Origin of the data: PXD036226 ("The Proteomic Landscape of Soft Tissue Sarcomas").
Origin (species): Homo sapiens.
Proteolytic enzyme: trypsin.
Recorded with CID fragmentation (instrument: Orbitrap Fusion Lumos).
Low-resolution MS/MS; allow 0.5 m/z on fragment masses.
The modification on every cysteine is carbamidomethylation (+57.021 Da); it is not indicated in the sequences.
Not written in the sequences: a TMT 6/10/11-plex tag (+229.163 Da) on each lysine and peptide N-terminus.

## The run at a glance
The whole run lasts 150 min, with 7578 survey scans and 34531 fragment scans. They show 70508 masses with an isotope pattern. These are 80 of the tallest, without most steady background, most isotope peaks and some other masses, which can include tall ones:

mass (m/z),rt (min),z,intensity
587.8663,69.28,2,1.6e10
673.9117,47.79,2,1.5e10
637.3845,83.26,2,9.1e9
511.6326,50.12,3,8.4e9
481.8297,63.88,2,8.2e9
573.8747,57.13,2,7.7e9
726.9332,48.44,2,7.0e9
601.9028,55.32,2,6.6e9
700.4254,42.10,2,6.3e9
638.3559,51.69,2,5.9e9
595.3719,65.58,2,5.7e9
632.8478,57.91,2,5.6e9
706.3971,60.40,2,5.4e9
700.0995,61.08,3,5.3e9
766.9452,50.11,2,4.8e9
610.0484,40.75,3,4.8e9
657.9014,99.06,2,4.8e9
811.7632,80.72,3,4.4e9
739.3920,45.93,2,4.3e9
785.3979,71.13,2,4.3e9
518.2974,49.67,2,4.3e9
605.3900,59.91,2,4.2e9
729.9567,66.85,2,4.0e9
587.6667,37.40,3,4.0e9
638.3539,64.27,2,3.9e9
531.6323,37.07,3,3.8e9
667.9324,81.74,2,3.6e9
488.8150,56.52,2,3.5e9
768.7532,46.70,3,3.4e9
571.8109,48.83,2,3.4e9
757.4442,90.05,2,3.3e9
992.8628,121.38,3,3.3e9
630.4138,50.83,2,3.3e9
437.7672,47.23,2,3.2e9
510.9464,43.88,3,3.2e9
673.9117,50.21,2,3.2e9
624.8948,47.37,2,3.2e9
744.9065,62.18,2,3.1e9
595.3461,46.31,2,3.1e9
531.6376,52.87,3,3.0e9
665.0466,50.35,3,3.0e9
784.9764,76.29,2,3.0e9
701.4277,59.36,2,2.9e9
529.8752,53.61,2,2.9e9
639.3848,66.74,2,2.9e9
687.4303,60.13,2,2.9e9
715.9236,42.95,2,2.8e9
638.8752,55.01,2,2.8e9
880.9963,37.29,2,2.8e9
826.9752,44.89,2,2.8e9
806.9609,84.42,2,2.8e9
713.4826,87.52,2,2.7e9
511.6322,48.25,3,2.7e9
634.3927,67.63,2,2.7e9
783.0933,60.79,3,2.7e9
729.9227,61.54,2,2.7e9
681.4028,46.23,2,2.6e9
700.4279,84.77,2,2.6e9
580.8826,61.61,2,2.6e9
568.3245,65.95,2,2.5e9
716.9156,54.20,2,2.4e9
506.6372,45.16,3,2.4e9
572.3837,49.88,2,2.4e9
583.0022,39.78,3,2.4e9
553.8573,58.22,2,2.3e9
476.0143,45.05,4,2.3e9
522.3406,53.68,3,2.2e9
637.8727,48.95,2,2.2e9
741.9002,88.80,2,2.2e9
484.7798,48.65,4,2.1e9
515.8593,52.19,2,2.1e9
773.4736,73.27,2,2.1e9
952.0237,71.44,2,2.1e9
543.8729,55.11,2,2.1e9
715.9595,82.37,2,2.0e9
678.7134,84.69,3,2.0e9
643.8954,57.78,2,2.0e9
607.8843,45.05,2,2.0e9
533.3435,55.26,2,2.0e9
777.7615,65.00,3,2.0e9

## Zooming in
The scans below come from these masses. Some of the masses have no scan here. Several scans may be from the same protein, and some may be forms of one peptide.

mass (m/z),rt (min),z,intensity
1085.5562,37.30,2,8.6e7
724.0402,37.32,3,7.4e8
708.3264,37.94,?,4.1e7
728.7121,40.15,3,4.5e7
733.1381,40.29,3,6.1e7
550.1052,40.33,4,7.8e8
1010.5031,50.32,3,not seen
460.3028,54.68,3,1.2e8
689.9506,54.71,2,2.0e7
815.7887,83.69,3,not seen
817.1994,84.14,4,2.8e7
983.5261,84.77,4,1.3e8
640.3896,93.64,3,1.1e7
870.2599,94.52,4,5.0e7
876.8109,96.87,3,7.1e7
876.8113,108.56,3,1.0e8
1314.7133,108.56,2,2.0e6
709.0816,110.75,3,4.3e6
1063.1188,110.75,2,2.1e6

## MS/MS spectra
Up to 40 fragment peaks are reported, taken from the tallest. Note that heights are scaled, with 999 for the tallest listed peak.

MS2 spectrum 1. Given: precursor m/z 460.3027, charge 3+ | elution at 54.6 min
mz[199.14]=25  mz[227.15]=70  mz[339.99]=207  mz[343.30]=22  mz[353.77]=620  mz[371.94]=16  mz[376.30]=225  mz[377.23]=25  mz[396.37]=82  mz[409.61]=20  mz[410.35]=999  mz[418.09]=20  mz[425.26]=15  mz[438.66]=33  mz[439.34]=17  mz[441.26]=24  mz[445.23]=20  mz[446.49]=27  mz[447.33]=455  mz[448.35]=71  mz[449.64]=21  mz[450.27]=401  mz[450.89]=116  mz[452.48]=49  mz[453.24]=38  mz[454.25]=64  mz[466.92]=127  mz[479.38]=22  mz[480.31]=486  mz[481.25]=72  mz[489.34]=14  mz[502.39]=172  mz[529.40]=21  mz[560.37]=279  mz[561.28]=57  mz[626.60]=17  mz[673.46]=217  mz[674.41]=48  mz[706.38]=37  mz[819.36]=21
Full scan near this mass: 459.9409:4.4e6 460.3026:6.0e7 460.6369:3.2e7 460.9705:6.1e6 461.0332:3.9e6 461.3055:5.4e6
Top candidate: IHPELLAK
Reliability: confident, 99%
Other possibilities: none found
Source protein: Core histone macro-H2A.1 (MACROH2A1, O75367) (or a close relative)
Fragment ions:
mz[199.14]=25[none]  mz[227.15]=70[none]  mz[339.99]=207[none]  mz[343.30]=22[b1]  mz[353.77]=620[b4++]  mz[371.94]=16[none]  mz[376.30]=225[y1]  mz[377.23]=25[y1 M+1]  mz[396.37]=82[none]  mz[409.61]=20[none]  mz[410.35]=999[b5++]  mz[418.09]=20[none]  mz[425.26]=15[none]  mz[438.66]=33[none]  mz[439.34]=17[none]  mz[441.26]=24[y6-H2O++]  mz[445.23]=20[none]  mz[446.49]=27[none]  mz[447.33]=455[y2]  mz[448.35]=71[y2 M+1]  mz[449.64]=21[none]  mz[450.27]=401[y6++]  mz[450.89]=116[none]  mz[452.48]=49[none]  mz[453.24]=38[none]  mz[454.25]=64[none]  mz[466.92]=127[b6++]  mz[479.38]=22[none]  mz[480.31]=486[b2]  mz[481.25]=72[b2 M+1]  mz[489.34]=14[none]  mz[502.39]=172[b7++]  mz[529.40]=21[none]  mz[560.37]=279[y3]  mz[561.28]=57[y3 M+1]  mz[626.60]=17[none]  mz[673.46]=217[y4]  mz[674.41]=48[y4 M+1]  mz[706.38]=37[b4]  mz[819.36]=21[b5]

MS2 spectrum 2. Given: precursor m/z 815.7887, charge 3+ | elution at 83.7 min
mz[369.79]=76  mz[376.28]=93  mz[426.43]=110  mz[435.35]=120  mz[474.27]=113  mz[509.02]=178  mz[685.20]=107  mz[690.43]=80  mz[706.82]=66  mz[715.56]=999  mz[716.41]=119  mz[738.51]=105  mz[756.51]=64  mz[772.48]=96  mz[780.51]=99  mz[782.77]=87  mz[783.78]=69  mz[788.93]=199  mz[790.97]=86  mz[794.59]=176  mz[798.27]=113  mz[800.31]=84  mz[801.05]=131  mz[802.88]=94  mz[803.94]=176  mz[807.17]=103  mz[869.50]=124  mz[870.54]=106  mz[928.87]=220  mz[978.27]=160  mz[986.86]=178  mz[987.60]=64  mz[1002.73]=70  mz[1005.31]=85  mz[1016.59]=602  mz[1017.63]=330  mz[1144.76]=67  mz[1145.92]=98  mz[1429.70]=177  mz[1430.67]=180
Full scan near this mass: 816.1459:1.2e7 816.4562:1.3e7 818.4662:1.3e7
Top candidate: AAPSVTLFPPSSEELQAN(+0.98)K
Reliability: likely, 70%
Other possibilities: AAPSVTLFPPSSEELQ(+0.98)ANK - unlikely, 15%
Source protein: Immunoglobulin lambda constant 2 (IGLC2, P0DOY2) (or a close relative)
Fragment ions for the first candidate:
mz[369.79]=76[none]  mz[376.28]=93[y1]  mz[426.43]=110[none]  mz[435.35]=120[b7++]  mz[474.27]=113[y2-NH3]  mz[509.02]=178[b8++]  mz[685.20]=107[none]  mz[690.43]=80[y4]  mz[706.82]=66[none]  mz[715.56]=999[y11++]  mz[716.41]=119[none]  mz[738.51]=105[b6-H2O]  mz[756.51]=64[b6]  mz[772.48]=96[none]  mz[780.51]=99[none]  mz[782.77]=87[none]  mz[783.78]=69[none]  mz[788.93]=199[y12++]  mz[790.97]=86[none]  mz[794.59]=176[none]  mz[798.27]=113[none]  mz[800.31]=84[none]  mz[801.05]=131[none]  mz[802.88]=94[none]  mz[803.94]=176[none]  mz[807.17]=103[none]  mz[869.50]=124[b7]  mz[870.54]=106[none]  mz[928.87]=220[none]  mz[978.27]=160[b17++]  mz[986.86]=178[none]  mz[987.60]=64[none]  mz[1002.73]=70[none]  mz[1005.31]=85[none]  mz[1016.59]=602[b8]  mz[1017.63]=330[b8 M+1]  mz[1144.76]=67[none]  mz[1145.92]=98[none]  mz[1429.70]=177[y11]  mz[1430.67]=180[y11 M+1]

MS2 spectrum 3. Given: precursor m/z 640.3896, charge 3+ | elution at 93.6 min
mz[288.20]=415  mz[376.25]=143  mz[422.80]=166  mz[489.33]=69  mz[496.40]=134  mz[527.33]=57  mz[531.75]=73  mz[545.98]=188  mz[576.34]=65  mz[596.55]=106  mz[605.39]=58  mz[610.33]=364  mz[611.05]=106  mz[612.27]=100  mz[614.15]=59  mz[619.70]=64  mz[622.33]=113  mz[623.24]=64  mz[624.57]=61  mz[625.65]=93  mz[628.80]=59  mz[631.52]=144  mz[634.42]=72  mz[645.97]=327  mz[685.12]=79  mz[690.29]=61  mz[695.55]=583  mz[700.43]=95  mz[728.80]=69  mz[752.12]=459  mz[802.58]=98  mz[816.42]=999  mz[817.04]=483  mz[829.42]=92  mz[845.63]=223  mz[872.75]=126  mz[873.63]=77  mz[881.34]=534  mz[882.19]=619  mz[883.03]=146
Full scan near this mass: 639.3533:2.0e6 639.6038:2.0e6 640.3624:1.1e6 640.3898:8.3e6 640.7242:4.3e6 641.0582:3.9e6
Top candidate: GGKE(+14.02)FVEAVLELR
Reliability: possible, 60%
Other possibilities: none found
Source protein: Core histone macro-H2A.1 (MACROH2A1, O75367), if the peptide is right
Fragment ions:
mz[288.20]=415[y2]  mz[376.25]=143[none]  mz[422.80]=166[b4++]  mz[489.33]=69[none]  mz[496.40]=134[b5++]  mz[527.33]=57[none]  mz[531.75]=73[none]  mz[545.98]=188[b6++]  mz[576.34]=65[none]  mz[596.55]=106[none]  mz[605.39]=58[none]  mz[610.33]=364[b7++ or y10++]  mz[611.05]=106[none]  mz[612.27]=100[none]  mz[614.15]=59[none]  mz[619.70]=64[none]  mz[622.33]=113[none]  mz[623.24]=64[none]  mz[624.57]=61[none]  mz[625.65]=93[none]  mz[628.80]=59[none]  mz[631.52]=144[none]  mz[634.42]=72[prec-H2O+++]  mz[645.97]=327[b8++]  mz[685.12]=79[none]  mz[690.29]=61[none]  mz[695.55]=583[b9++]  mz[700.43]=95[y6]  mz[728.80]=69[none]  mz[752.12]=459[b10++]  mz[802.58]=98[none]  mz[816.42]=999[b11++]  mz[817.04]=483[none]  mz[829.42]=92[y7]  mz[845.63]=223[none]  mz[872.75]=126[none]  mz[873.63]=77[none]  mz[881.34]=534[none]  mz[882.19]=619[none]  mz[883.03]=146[none]

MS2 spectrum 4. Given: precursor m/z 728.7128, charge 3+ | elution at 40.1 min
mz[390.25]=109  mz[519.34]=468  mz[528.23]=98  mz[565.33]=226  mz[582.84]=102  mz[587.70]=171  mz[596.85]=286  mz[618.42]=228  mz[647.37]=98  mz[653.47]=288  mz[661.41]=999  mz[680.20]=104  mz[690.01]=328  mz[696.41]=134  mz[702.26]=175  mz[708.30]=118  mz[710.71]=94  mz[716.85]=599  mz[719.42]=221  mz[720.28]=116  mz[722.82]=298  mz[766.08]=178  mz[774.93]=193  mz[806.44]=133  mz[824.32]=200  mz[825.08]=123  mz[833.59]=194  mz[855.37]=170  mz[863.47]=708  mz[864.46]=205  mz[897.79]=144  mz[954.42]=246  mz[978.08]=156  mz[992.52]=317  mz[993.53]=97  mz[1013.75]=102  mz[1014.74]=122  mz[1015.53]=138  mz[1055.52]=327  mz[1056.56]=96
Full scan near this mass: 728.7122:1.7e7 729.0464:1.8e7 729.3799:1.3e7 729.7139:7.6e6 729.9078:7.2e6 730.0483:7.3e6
Top candidate: SYSCQVTHEGSTVE(+14.02)K
Reliability: probable, 90%
Other possibilities: none found
Source protein: Immunoglobulin lambda constant 2 (IGLC2, P0DOY2) (or a close relative)
Fragment ions:
mz[390.25]=109[none]  mz[519.34]=468[y2]  mz[528.23]=98[b7++]  mz[565.33]=226[y8++]  mz[582.84]=102[none]  mz[587.70]=171[none]  mz[596.85]=286[b8++]  mz[618.42]=228[y3]  mz[647.37]=98[none]  mz[653.47]=288[none]  mz[661.41]=999[b9++]  mz[680.20]=104[none]  mz[690.01]=328[b10++]  mz[696.41]=134[none]  mz[702.26]=175[none]  mz[708.30]=118[none]  mz[710.71]=94[none]  mz[716.85]=599[none]  mz[719.42]=221[y4]  mz[720.28]=116[y4 M+1]  mz[722.82]=298[prec-H2O+++]  mz[766.08]=178[none]  mz[774.93]=193[b12-H2O++]  mz[806.44]=133[y5]  mz[824.32]=200[b13-H2O++]  mz[825.08]=123[none]  mz[833.59]=194[b13++]  mz[855.37]=170[b5]  mz[863.47]=708[y6]  mz[864.46]=205[y6 M+1]  mz[897.79]=144[none]  mz[954.42]=246[b6]  mz[978.08]=156[none]  mz[992.52]=317[y7]  mz[993.53]=97[y7 M+1]  mz[1013.75]=102[none]  mz[1014.74]=122[none]  mz[1015.53]=138[none]  mz[1055.52]=327[b7]  mz[1056.56]=96[b7 M+1]

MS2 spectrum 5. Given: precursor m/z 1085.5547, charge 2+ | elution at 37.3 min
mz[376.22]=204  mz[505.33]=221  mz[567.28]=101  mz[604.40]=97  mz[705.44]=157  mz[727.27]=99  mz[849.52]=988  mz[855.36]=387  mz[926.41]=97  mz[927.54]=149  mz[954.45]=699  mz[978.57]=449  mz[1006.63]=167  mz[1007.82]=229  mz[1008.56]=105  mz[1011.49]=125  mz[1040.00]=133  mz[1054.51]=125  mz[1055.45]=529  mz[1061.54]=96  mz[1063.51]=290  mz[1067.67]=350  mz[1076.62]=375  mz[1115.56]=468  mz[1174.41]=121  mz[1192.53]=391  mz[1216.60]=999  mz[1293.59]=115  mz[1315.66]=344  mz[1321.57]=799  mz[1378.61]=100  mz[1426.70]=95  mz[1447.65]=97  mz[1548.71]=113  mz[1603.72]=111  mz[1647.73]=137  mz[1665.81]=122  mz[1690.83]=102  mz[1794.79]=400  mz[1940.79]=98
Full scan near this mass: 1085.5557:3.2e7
Compared with scan 4, this peptide measures about 14.02 Da lighter. Shared peaks include scan 4's b5, b6 and b7. Moved by the same mass: scan 4's y2 to 505.33, y3 to 604.40, y4 to 705.44, y6 to 849.52, y7 to 978.57.
Top candidate: SYSCQVTHEGSTVEK
Reliability: confident, 99%
Other possibilities: none found
Source protein: Immunoglobulin lambda constant 2 (IGLC2, P0DOY2) (or a close relative)
Fragment ions:
mz[376.22]=204[y1]  mz[505.33]=221[y2]  mz[567.28]=101[b3]  mz[604.40]=97[y3]  mz[705.44]=157[y4]  mz[727.27]=99[b4]  mz[849.52]=988[y6]  mz[855.36]=387[b5]  mz[926.41]=97[a6]  mz[927.54]=149[y14++]  mz[954.45]=699[b6]  mz[978.57]=449[y7]  mz[1006.63]=167[none]  mz[1007.82]=229[none]  mz[1008.56]=105[none]  mz[1011.49]=125[none]  mz[1040.00]=133[none]  mz[1054.51]=125[none]  mz[1055.45]=529[b7]  mz[1061.54]=96[none]  mz[1063.51]=290[none]  mz[1067.67]=350[none]  mz[1076.62]=375[prec-H2O++]  mz[1115.56]=468[y8]  mz[1174.41]=121[b8-H2O]  mz[1192.53]=391[b8]  mz[1216.60]=999[y9]  mz[1293.59]=115[a9]  mz[1315.66]=344[y10]  mz[1321.57]=799[b9]  mz[1378.61]=100[b10]  mz[1426.70]=95[y11-NH3]  mz[1447.65]=97[b11-H2O]  mz[1548.71]=113[b12-H2O]  mz[1603.72]=111[y12]  mz[1647.73]=137[b13-H2O]  mz[1665.81]=122[b13]  mz[1690.83]=102[y13]  mz[1794.79]=400[b14]  mz[1940.79]=98[none]

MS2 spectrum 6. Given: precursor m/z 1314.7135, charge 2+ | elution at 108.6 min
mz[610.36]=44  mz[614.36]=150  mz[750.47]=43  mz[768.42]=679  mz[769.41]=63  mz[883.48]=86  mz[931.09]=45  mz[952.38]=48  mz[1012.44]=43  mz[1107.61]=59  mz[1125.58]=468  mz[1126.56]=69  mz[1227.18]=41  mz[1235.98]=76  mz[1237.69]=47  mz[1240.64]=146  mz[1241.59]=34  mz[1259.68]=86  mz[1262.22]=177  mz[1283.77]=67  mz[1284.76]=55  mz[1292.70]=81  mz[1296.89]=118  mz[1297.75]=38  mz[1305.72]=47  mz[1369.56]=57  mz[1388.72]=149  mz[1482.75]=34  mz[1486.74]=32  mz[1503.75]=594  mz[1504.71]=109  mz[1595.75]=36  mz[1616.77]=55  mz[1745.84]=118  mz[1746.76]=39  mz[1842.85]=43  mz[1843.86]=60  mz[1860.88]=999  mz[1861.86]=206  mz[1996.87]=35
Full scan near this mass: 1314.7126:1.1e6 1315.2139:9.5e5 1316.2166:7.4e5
Top candidate: RLDFTGNLIEDIEDGTFSK
Reliability: confident, 99%
Other possibilities: none found
Source protein: Mimecan (OGN, P20774)
Fragment ions:
mz[610.36]=44[y3]  mz[614.36]=150[b3]  mz[750.47]=43[y5-H2O]  mz[768.42]=679[y5]  mz[769.41]=63[y5 M+1]  mz[883.48]=86[y6]  mz[931.09]=45[b14++]  mz[952.38]=48[none]  mz[1012.44]=43[y7]  mz[1107.61]=59[y8-H2O]  mz[1125.58]=468[y8]  mz[1126.56]=69[y8 M+1]  mz[1227.18]=41[none]  mz[1235.98]=76[none]  mz[1237.69]=47[none]  mz[1240.64]=146[y9]  mz[1241.59]=34[none]  mz[1259.68]=86[b9]  mz[1262.22]=177[none]  mz[1283.77]=67[none]  mz[1284.76]=55[none]  mz[1292.70]=81[none]  mz[1296.89]=118[none]  mz[1297.75]=38[none]  mz[1305.72]=47[prec-H2O++]  mz[1369.56]=57[y10]  mz[1388.72]=149[b10]  mz[1482.75]=34[y11]  mz[1486.74]=32[b11-NH3]  mz[1503.75]=594[b11]  mz[1504.71]=109[b11 M+1]  mz[1595.75]=36[y12]  mz[1616.77]=55[b12]  mz[1745.84]=118[b13]  mz[1746.76]=39[b13 M+1]  mz[1842.85]=43[b14-H2O]  mz[1843.86]=60[b14-NH3]  mz[1860.88]=999[b14]  mz[1861.86]=206[b14 M+1]  mz[1996.87]=35[y16-H2O]

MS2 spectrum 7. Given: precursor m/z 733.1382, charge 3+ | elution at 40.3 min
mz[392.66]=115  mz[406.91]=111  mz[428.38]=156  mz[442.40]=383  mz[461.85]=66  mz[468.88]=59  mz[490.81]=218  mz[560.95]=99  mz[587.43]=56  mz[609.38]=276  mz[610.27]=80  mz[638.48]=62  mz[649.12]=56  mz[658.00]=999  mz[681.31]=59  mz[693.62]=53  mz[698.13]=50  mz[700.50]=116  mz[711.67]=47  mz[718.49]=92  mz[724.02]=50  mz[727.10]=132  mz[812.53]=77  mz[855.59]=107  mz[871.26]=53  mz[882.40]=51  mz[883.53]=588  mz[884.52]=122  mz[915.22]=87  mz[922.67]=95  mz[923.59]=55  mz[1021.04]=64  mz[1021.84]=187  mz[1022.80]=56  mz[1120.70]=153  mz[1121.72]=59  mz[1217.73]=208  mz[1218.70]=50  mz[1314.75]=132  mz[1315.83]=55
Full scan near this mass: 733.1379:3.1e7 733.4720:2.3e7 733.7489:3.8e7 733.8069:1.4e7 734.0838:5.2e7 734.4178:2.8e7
Top candidate: KGPAAPPPTPVKPPR
Reliability: confident, 99%
Other possibilities: none found
Source protein: Caveolae-associated protein 3 (CAVIN3, Q969G5)
Fragment ions:
mz[392.66]=115[none]  mz[406.91]=111[b4++ or y9+++]  mz[428.38]=156[none]  mz[442.40]=383[b5++]  mz[461.85]=66[y6++]  mz[468.88]=59[none]  mz[490.81]=218[b6++]  mz[560.95]=99[y8++]  mz[587.43]=56[b1]  mz[609.38]=276[y9++]  mz[610.27]=80[none]  mz[638.48]=62[b9++]  mz[649.12]=56[y10-H2O++]  mz[658.00]=999[y10++]  mz[681.31]=59[none]  mz[693.62]=53[y11++]  mz[698.13]=50[none]  mz[700.50]=116[none]  mz[711.67]=47[none]  mz[718.49]=92[none]  mz[724.02]=50[none]  mz[727.10]=132[prec-H2O+++]  mz[812.53]=77[b4]  mz[855.59]=107[a5]  mz[871.26]=53[none]  mz[882.40]=51[none]  mz[883.53]=588[b5]  mz[884.52]=122[b5 M+1]  mz[915.22]=87[b12++]  mz[922.67]=95[y6]  mz[923.59]=55[y6 M+1]  mz[1021.04]=64[none]  mz[1021.84]=187[none]  mz[1022.80]=56[none]  mz[1120.70]=153[y8]  mz[1121.72]=59[y8 M+1]  mz[1217.73]=208[y9]  mz[1218.70]=50[y9 M+1]  mz[1314.75]=132[y10]  mz[1315.83]=55[y10 M+1]

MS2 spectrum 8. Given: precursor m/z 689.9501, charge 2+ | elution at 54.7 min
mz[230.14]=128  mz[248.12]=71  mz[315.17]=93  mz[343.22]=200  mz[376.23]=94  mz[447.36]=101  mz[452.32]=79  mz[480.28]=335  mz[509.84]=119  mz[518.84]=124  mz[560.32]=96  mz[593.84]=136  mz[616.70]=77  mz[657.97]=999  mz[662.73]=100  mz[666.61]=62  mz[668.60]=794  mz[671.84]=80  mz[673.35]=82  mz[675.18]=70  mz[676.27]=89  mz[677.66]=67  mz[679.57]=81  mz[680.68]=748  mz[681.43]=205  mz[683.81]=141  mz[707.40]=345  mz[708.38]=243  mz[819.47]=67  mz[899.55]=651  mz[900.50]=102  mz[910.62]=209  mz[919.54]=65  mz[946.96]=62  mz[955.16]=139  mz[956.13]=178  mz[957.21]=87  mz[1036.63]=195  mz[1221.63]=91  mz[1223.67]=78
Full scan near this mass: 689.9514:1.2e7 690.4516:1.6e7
The same neutral mass as scan 1, in a different charge state and at about the same time. Shared peaks include that scan's b1, b2, b5, y1, y2, y3 and y4.
Top candidate: IHPELLAK
Reliability: confident, 99%
Other possibilities: none found
Source protein: Core histone macro-H2A.1 (MACROH2A1, O75367) (or a close relative)
Fragment ions:
mz[230.14]=128[none]  mz[248.12]=71[none]  mz[315.17]=93[a1]  mz[343.22]=200[b1]  mz[376.23]=94[y1]  mz[447.36]=101[y2]  mz[452.32]=79[a2]  mz[480.28]=335[b2]  mz[509.84]=119[y7-H2O++]  mz[518.84]=124[y7++]  mz[560.32]=96[y3]  mz[593.84]=136[none]  mz[616.70]=77[none]  mz[657.97]=999[none]  mz[662.73]=100[none]  mz[666.61]=62[none]  mz[668.60]=794[none]  mz[671.84]=80[none]  mz[673.35]=82[y4]  mz[675.18]=70[none]  mz[676.27]=89[none]  mz[677.66]=67[none]  mz[679.57]=81[none]  mz[680.68]=748[prec-H2O++]  mz[681.43]=205[none]  mz[683.81]=141[none]  mz[707.40]=345[none]  mz[708.38]=243[none]  mz[819.47]=67[b5]  mz[899.55]=651[y6]  mz[900.50]=102[y6 M+1]  mz[910.62]=209[none]  mz[919.54]=65[none]  mz[946.96]=62[none]  mz[955.16]=139[none]  mz[956.13]=178[none]  mz[957.21]=87[none]  mz[1036.63]=195[y7]  mz[1221.63]=91[none]  mz[1223.67]=78[none]

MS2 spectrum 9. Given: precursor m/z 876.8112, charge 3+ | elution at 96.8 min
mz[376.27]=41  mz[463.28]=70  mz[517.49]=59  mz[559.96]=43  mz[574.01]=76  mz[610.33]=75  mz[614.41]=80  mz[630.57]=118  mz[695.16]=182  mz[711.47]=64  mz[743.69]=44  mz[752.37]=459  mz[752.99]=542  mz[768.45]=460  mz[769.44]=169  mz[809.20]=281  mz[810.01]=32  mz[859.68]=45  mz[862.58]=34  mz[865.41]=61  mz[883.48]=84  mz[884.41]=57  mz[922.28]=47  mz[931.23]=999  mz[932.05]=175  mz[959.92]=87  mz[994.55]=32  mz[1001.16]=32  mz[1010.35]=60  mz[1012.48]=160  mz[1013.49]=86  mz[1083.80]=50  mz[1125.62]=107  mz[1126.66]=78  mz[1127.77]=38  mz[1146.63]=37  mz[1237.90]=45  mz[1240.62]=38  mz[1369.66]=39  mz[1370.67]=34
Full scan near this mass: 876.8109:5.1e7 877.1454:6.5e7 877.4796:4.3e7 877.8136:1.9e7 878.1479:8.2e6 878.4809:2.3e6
The same neutral mass as scan 6, at another charge, but 12 min earlier. Recurring here: that scan's b14++, y3, y5, y6, y7, y8, y9 and y10.
Top candidate: RLDFTGNLIEDIEDGTFSK
Reliability: confident, 99%
Other possibilities: none found
Source protein: Mimecan (OGN, P20774)
Fragment ions:
mz[376.27]=41[y1]  mz[463.28]=70[y2]  mz[517.49]=59[b7++]  mz[559.96]=43[none]  mz[574.01]=76[b8++]  mz[610.33]=75[y3]  mz[614.41]=80[b3]  mz[630.57]=118[b9++]  mz[695.16]=182[b10++]  mz[711.47]=64[y4]  mz[743.69]=44[none]  mz[752.37]=459[b11++]  mz[752.99]=542[none]  mz[768.45]=460[y5]  mz[769.44]=169[y5 M+1]  mz[809.20]=281[b12++]  mz[810.01]=32[none]  mz[859.68]=45[none]  mz[862.58]=34[b5]  mz[865.41]=61[y6-H2O]  mz[883.48]=84[y6]  mz[884.41]=57[y6 M+1]  mz[922.28]=47[none]  mz[931.23]=999[b14++]  mz[932.05]=175[none]  mz[959.92]=87[b15++]  mz[994.55]=32[y7-H2O]  mz[1001.16]=32[b16-H2O++]  mz[1010.35]=60[none]  mz[1012.48]=160[y7]  mz[1013.49]=86[y7 M+1]  mz[1083.80]=50[b17++]  mz[1125.62]=107[y8]  mz[1126.66]=78[y8 M+1]  mz[1127.77]=38[none]  mz[1146.63]=37[b8]  mz[1237.90]=45[none]  mz[1240.62]=38[y9]  mz[1369.66]=39[y10]  mz[1370.67]=34[y10 M+1]

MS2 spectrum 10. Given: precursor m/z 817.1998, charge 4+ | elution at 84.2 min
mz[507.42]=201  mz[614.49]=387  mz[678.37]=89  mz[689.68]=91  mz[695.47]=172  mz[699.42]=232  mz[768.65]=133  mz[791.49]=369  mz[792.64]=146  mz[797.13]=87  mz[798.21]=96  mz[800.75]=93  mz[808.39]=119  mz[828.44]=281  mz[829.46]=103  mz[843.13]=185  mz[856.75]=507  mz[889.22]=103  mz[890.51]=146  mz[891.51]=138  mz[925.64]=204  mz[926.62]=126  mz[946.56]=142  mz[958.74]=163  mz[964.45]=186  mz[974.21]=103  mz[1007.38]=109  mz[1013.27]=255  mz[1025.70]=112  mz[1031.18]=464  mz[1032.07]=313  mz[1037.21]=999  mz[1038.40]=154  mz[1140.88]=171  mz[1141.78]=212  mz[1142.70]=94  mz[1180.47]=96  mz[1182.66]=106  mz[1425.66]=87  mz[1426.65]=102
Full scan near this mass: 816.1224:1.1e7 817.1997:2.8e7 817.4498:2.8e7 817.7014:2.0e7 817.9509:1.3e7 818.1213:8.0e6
Top candidate: no reliable match

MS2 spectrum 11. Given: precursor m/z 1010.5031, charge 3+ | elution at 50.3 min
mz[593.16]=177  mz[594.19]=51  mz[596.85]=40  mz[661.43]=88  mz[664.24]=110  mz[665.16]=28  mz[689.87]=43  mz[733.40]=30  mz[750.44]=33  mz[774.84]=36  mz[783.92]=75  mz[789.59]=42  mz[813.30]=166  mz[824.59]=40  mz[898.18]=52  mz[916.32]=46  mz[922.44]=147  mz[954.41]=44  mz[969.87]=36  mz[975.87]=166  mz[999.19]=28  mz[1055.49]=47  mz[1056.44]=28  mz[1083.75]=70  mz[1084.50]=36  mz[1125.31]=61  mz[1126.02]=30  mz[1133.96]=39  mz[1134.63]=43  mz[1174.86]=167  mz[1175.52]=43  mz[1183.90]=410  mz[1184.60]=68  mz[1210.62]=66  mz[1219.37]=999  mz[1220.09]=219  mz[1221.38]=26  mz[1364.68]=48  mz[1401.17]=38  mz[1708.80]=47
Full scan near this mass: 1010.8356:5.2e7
Compared with scan 4, this peptide measures about 845.37 Da heavier. The peaks in common include scan 4's b6, b7, b8++, b9++ and b10++. Moved by the same mass: that scan's y2 to 1364.68 (y10 here), y6 to 1708.80 (y14 here).
Top candidate: SYSCQVTHEGSTVE(+14.02)KTVAPTECS
Reliability: probable, 90%
Other possibilities: none found
Source protein: Immunoglobulin lambda constant 2 (IGLC2, P0DOY2) (or a close relative)
Fragment ions:
mz[593.16]=177[y5]  mz[594.19]=51[y5 M+1]  mz[596.85]=40[b8++]  mz[661.43]=88[b9++]  mz[664.24]=110[y6]  mz[665.16]=28[y6 M+1]  mz[689.87]=43[b10++]  mz[733.40]=30[b11++]  mz[750.44]=33[none]  mz[774.84]=36[none]  mz[783.92]=75[b12++]  mz[789.59]=42[none]  mz[813.30]=166[b18+++]  mz[824.59]=40[none]  mz[898.18]=52[none]  mz[916.32]=46[none]  mz[922.44]=147[b21+++]  mz[954.41]=44[b6]  mz[969.87]=36[none]  mz[975.87]=166[b22+++]  mz[999.19]=28[none]  mz[1055.49]=47[b7]  mz[1056.44]=28[b7 M+1]  mz[1083.75]=70[b15++]  mz[1084.50]=36[none]  mz[1125.31]=61[none]  mz[1126.02]=30[none]  mz[1133.96]=39[b16++]  mz[1134.63]=43[none]  mz[1174.86]=167[b17-H2O++]  mz[1175.52]=43[b8-NH3]  mz[1183.90]=410[b17++]  mz[1184.60]=68[none]  mz[1210.62]=66[none]  mz[1219.37]=999[b18++]  mz[1220.09]=219[none]  mz[1221.38]=26[none]  mz[1364.68]=48[y10]  mz[1401.17]=38[none]  mz[1708.80]=47[y14]

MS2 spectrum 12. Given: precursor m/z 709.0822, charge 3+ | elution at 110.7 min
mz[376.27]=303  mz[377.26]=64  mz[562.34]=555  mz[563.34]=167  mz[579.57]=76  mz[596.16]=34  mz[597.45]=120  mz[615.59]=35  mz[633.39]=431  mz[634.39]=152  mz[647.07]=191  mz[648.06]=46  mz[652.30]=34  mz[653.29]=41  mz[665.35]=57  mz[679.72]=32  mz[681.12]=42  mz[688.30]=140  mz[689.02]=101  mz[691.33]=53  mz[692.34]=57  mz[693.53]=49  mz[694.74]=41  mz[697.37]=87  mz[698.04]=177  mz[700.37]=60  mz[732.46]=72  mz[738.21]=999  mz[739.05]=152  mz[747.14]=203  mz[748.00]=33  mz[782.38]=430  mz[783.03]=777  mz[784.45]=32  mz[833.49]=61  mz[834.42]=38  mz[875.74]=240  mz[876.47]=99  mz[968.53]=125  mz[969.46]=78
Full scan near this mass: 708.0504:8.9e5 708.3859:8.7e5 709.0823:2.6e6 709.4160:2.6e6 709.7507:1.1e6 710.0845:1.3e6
Top candidate: LISDFYPGAVTVAWK
Reliability: probable, 90%
Other possibilities: none found
Source protein: Immunoglobulin lambda constant 2 (IGLC2, P0DOY2) (or a close relative)
Fragment ions:
mz[376.27]=303[y1]  mz[377.26]=64[y1 M+1]  mz[562.34]=555[y2]  mz[563.34]=167[y2 M+1]  mz[579.57]=76[y9++]  mz[596.16]=34[none]  mz[597.45]=120[b9++]  mz[615.59]=35[none]  mz[633.39]=431[y3]  mz[634.39]=152[y3 M+1]  mz[647.07]=191[b10++]  mz[648.06]=46[none]  mz[652.30]=34[none]  mz[653.29]=41[none]  mz[665.35]=57[none]  mz[679.72]=32[none]  mz[681.12]=42[none]  mz[688.30]=140[b11-H2O++]  mz[689.02]=101[none]  mz[691.33]=53[none]  mz[692.34]=57[none]  mz[693.53]=49[none]  mz[694.74]=41[none]  mz[697.37]=87[b11++]  mz[698.04]=177[none]  mz[700.37]=60[none]  mz[732.46]=72[y4]  mz[738.21]=999[b12-H2O++]  mz[739.05]=152[none]  mz[747.14]=203[b12++]  mz[748.00]=33[none]  mz[782.38]=430[b13++]  mz[783.03]=777[none]  mz[784.45]=32[none]  mz[833.49]=61[y5]  mz[834.42]=38[y5 M+1]  mz[875.74]=240[b14++]  mz[876.47]=99[none]  mz[968.53]=125[b6]  mz[969.46]=78[b6 M+1]

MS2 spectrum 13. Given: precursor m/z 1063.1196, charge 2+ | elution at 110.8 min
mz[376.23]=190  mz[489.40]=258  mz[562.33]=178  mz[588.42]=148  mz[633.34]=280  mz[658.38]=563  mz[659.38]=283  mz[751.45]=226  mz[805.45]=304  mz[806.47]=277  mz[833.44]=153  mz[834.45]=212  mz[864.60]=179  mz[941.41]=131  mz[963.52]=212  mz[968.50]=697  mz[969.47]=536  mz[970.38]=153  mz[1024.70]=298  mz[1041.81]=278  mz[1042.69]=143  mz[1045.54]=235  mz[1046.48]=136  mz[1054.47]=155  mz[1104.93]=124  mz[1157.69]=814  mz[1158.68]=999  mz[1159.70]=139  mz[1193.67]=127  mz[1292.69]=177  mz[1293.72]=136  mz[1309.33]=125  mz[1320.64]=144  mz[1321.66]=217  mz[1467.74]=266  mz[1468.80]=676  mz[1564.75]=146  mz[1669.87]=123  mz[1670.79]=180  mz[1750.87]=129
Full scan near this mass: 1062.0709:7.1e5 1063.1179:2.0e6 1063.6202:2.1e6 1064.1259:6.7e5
Same neutral mass as scan 12, at another charge and at about the same time. Shared peaks include that scan's b6, y1, y2, y3 and y5.
Top candidate: LISDFYPGAVTVAWK
Reliability: confident, 99%
Other possibilities: none found
Source protein: Immunoglobulin lambda constant 2 (IGLC2, P0DOY2) (or a close relative)
Fragment ions:
mz[376.23]=190[y1]  mz[489.40]=258[none]  mz[562.33]=178[y2]  mz[588.42]=148[none]  mz[633.34]=280[y3]  mz[658.38]=563[b4]  mz[659.38]=283[b4 M+1]  mz[751.45]=226[none]  mz[805.45]=304[b5]  mz[806.47]=277[none]  mz[833.44]=153[y5]  mz[834.45]=212[none]  mz[864.60]=179[none]  mz[941.41]=131[none]  mz[963.52]=212[none]  mz[968.50]=697[b6]  mz[969.47]=536[b6 M+1]  mz[970.38]=153[none]  mz[1024.70]=298[none]  mz[1041.81]=278[none]  mz[1042.69]=143[none]  mz[1045.54]=235[none]  mz[1046.48]=136[none]  mz[1054.47]=155[none]  mz[1104.93]=124[none]  mz[1157.69]=814[y9]  mz[1158.68]=999[none]  mz[1159.70]=139[none]  mz[1193.67]=127[b9]  mz[1292.69]=177[b10]  mz[1293.72]=136[b10 M+1]  mz[1309.33]=125[none]  mz[1320.64]=144[y10]  mz[1321.66]=217[none]  mz[1467.74]=266[y11]  mz[1468.80]=676[none]  mz[1564.75]=146[y12-H2O]  mz[1669.87]=123[y13]  mz[1670.79]=180[none]  mz[1750.87]=129[none]

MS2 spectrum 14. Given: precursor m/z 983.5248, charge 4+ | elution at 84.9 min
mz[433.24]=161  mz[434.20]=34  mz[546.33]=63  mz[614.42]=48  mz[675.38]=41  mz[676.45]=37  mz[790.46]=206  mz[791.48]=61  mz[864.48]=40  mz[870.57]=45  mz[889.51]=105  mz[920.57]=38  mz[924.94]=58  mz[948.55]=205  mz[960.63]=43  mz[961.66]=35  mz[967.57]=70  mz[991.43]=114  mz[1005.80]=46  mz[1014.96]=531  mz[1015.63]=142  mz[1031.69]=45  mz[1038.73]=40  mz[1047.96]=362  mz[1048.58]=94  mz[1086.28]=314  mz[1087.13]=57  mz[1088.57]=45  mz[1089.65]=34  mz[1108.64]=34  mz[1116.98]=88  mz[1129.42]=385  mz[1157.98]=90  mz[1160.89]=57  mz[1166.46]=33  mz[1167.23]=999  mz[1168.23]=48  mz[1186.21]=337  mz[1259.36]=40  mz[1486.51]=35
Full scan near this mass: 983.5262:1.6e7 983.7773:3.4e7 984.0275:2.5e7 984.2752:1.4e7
Top candidate: WSGPLSLQEVDEQPQHPLHVTYAGAAVDELGK at M+1
Reliability: probable, 85%
Other possibilities: none found
Source protein: Phosphatidylethanolamine-binding protein 1 (PEBP1, P30086)
Fragment ions:
mz[433.24]=161[y2]  mz[434.20]=34[y2 M+1]  mz[546.33]=63[y3]  mz[614.42]=48[none]  mz[675.38]=41[y4]  mz[676.45]=37[none]  mz[790.46]=206[y5]  mz[791.48]=61[y5 M+1]  mz[864.48]=40[none]  mz[870.57]=45[none]  mz[889.51]=105[y6]  mz[920.57]=38[none]  mz[924.94]=58[none]  mz[948.55]=205[b23+++]  mz[960.63]=43[y7]  mz[961.66]=35[none]  mz[967.57]=70[none]  mz[991.43]=114[none]  mz[1005.80]=46[none]  mz[1014.96]=531[b26+++]  mz[1015.63]=142[none]  mz[1031.69]=45[y8]  mz[1038.73]=40[none]  mz[1047.96]=362[b27+++]  mz[1048.58]=94[y27-H2O+++ or y27-NH3+++]  mz[1086.28]=314[none]  mz[1087.13]=57[none]  mz[1088.57]=45[y9]  mz[1089.65]=34[y9 M+1]  mz[1108.64]=34[none]  mz[1116.98]=88[y19++]  mz[1129.42]=385[none]  mz[1157.98]=90[none]  mz[1160.89]=57[none]  mz[1166.46]=33[none]  mz[1167.23]=999[none]  mz[1168.23]=48[none]  mz[1186.21]=337[none]  mz[1259.36]=40[none]  mz[1486.51]=35[none]

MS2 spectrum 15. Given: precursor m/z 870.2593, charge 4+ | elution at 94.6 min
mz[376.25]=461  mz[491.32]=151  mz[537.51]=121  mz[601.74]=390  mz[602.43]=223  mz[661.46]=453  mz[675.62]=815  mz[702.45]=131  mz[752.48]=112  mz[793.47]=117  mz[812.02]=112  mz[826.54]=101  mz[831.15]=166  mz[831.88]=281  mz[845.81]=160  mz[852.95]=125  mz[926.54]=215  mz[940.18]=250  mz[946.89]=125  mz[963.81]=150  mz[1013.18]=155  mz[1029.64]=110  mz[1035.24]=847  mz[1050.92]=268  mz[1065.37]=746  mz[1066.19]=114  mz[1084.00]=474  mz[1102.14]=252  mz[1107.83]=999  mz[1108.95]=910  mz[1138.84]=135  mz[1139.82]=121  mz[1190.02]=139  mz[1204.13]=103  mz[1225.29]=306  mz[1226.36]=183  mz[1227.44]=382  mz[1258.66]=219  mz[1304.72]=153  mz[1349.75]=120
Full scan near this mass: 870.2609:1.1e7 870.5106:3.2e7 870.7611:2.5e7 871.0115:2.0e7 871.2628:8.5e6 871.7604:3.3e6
Top candidate: VLMEKE(+14.02)FPGFLENQKDPLAVDK
Reliability: possible, 55%
Other possibilities: VLME(+14.02)KEFPGFLENQKDPLAVDK - unlikely, 35%
Source protein: Protein S100-A10 (S100A10, P60903)
Fragment ions for the first candidate:
mz[376.25]=461[y1]  mz[491.32]=151[y2]  mz[537.51]=121[none]  mz[601.74]=390[b6++]  mz[602.43]=223[none]  mz[661.46]=453[y4]  mz[675.62]=815[b7++]  mz[702.45]=131[b4]  mz[752.48]=112[b9++]  mz[793.47]=117[y10++]  mz[812.02]=112[none]  mz[826.54]=101[none]  mz[831.15]=166[none]  mz[831.88]=281[b15+++]  mz[845.81]=160[none]  mz[852.95]=125[none]  mz[926.54]=215[y18+++]  mz[940.18]=250[b18+++]  mz[946.89]=125[b12++]  mz[963.81]=150[none]  mz[1013.18]=155[y20+++]  mz[1029.64]=110[none]  mz[1035.24]=847[b21+++]  mz[1050.92]=268[y21+++]  mz[1065.37]=746[y15++]  mz[1066.19]=114[none]  mz[1084.00]=474[none]  mz[1102.14]=252[none]  mz[1107.83]=999[none]  mz[1108.95]=910[none]  mz[1138.84]=135[y16++]  mz[1139.82]=121[none]  mz[1190.02]=139[none]  mz[1204.13]=103[none]  mz[1225.29]=306[none]  mz[1226.36]=183[none]  mz[1227.44]=382[none]  mz[1258.66]=219[none]  mz[1304.72]=153[b16++]  mz[1349.75]=120[b7]

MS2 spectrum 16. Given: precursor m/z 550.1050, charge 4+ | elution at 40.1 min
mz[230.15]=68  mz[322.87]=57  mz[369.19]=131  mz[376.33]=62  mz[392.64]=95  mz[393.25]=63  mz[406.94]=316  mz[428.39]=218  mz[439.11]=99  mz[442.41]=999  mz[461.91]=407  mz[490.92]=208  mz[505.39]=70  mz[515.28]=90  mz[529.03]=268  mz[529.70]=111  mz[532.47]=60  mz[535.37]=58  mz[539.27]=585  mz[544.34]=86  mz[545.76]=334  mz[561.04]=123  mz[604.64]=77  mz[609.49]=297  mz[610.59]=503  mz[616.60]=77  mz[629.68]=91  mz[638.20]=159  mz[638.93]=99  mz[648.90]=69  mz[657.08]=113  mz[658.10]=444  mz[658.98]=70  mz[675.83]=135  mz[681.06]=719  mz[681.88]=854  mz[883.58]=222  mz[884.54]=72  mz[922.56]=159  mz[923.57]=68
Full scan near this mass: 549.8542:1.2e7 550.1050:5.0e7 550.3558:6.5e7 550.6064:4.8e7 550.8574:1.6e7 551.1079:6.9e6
Same neutral mass as scan 7, at another charge and at about the same time. The peaks in common include that scan's b5++, b6++, b9++, y6, y6++, y8++, y9++ and y10++.
Top candidate: KGPAAPPPTPVKPPR
Reliability: confident, 99%
Other possibilities: none found
Source protein: Caveolae-associated protein 3 (CAVIN3, Q969G5)
Fragment ions:
mz[230.15]=68[none]  mz[322.87]=57[b2++]  mz[369.19]=131[y3]  mz[376.33]=62[none]  mz[392.64]=95[none]  mz[393.25]=63[none]  mz[406.94]=316[b4++ or y9+++]  mz[428.39]=218[none]  mz[439.11]=99[y10+++]  mz[442.41]=999[b5++]  mz[461.91]=407[y6++]  mz[490.92]=208[b6++]  mz[505.39]=70[none]  mz[515.28]=90[none]  mz[529.03]=268[none]  mz[529.70]=111[none]  mz[532.47]=60[none]  mz[535.37]=58[none]  mz[539.27]=585[b7++]  mz[544.34]=86[none]  mz[545.76]=334[prec-H2O++++]  mz[561.04]=123[y8++]  mz[604.64]=77[none]  mz[609.49]=297[y9++]  mz[610.59]=503[b12+++]  mz[616.60]=77[a2]  mz[629.68]=91[none]  mz[638.20]=159[b9++]  mz[638.93]=99[none]  mz[648.90]=69[y10-H2O++]  mz[657.08]=113[none]  mz[658.10]=444[y10++]  mz[658.98]=70[none]  mz[675.83]=135[none]  mz[681.06]=719[none]  mz[681.88]=854[none]  mz[883.58]=222[b5]  mz[884.54]=72[b5 M+1]  mz[922.56]=159[y6]  mz[923.57]=68[y6 M+1]

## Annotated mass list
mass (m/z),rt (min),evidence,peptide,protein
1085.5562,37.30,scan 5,SYSCQVTHEGSTVEK,IGLC2 (or a close relative)
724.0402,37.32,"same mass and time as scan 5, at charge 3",SYSCQVTHEGSTVEK,IGLC2 (or a close relative)
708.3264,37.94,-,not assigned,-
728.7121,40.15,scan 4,SYSCQVTHEGSTVE(+14.02)K,IGLC2 (or a close relative)
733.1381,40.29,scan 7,KGPAAPPPTPVKPPR,CAVIN3
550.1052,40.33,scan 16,KGPAAPPPTPVKPPR,CAVIN3
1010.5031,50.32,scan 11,SYSCQVTHEGSTVE(+14.02)KTVAPTECS,IGLC2 (or a close relative)
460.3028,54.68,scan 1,IHPELLAK,MACROH2A1 (or a close relative)
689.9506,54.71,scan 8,IHPELLAK,MACROH2A1 (or a close relative)
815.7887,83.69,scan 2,AAPSVTLFPPSSEELQAN(+0.98)K (site uncertain),IGLC2 (or a close relative)
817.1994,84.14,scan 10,not assigned,-
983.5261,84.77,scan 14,WSGPLSLQEVDEQPQHPLHVTYAGAAVDELGK at M+1,PEBP1
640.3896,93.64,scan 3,GGKE(+14.02)FVEAVLELR (uncertain),"MACROH2A1, if the peptide is right"
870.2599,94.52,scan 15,VLMEKE(+14.02)FPGFLENQKDPLAVDK (site uncertain),S100A10
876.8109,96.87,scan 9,RLDFTGNLIEDIEDGTFSK,OGN
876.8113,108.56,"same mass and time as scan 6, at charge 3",RLDFTGNLIEDIEDGTFSK,OGN
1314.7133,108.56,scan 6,RLDFTGNLIEDIEDGTFSK,OGN
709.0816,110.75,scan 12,LISDFYPGAVTVAWK,IGLC2 (or a close relative)
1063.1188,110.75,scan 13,LISDFYPGAVTVAWK,IGLC2 (or a close relative)

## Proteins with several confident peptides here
- Scans 2, 4, 5, 11, 12 and 13: 4 peptides of Immunoglobulin lambda constant 2 (IGLC2, P0DOY2). These scans cover residues 5-23, 29-43 and 84-106 of its 106 residues. Each could also come from a close relative.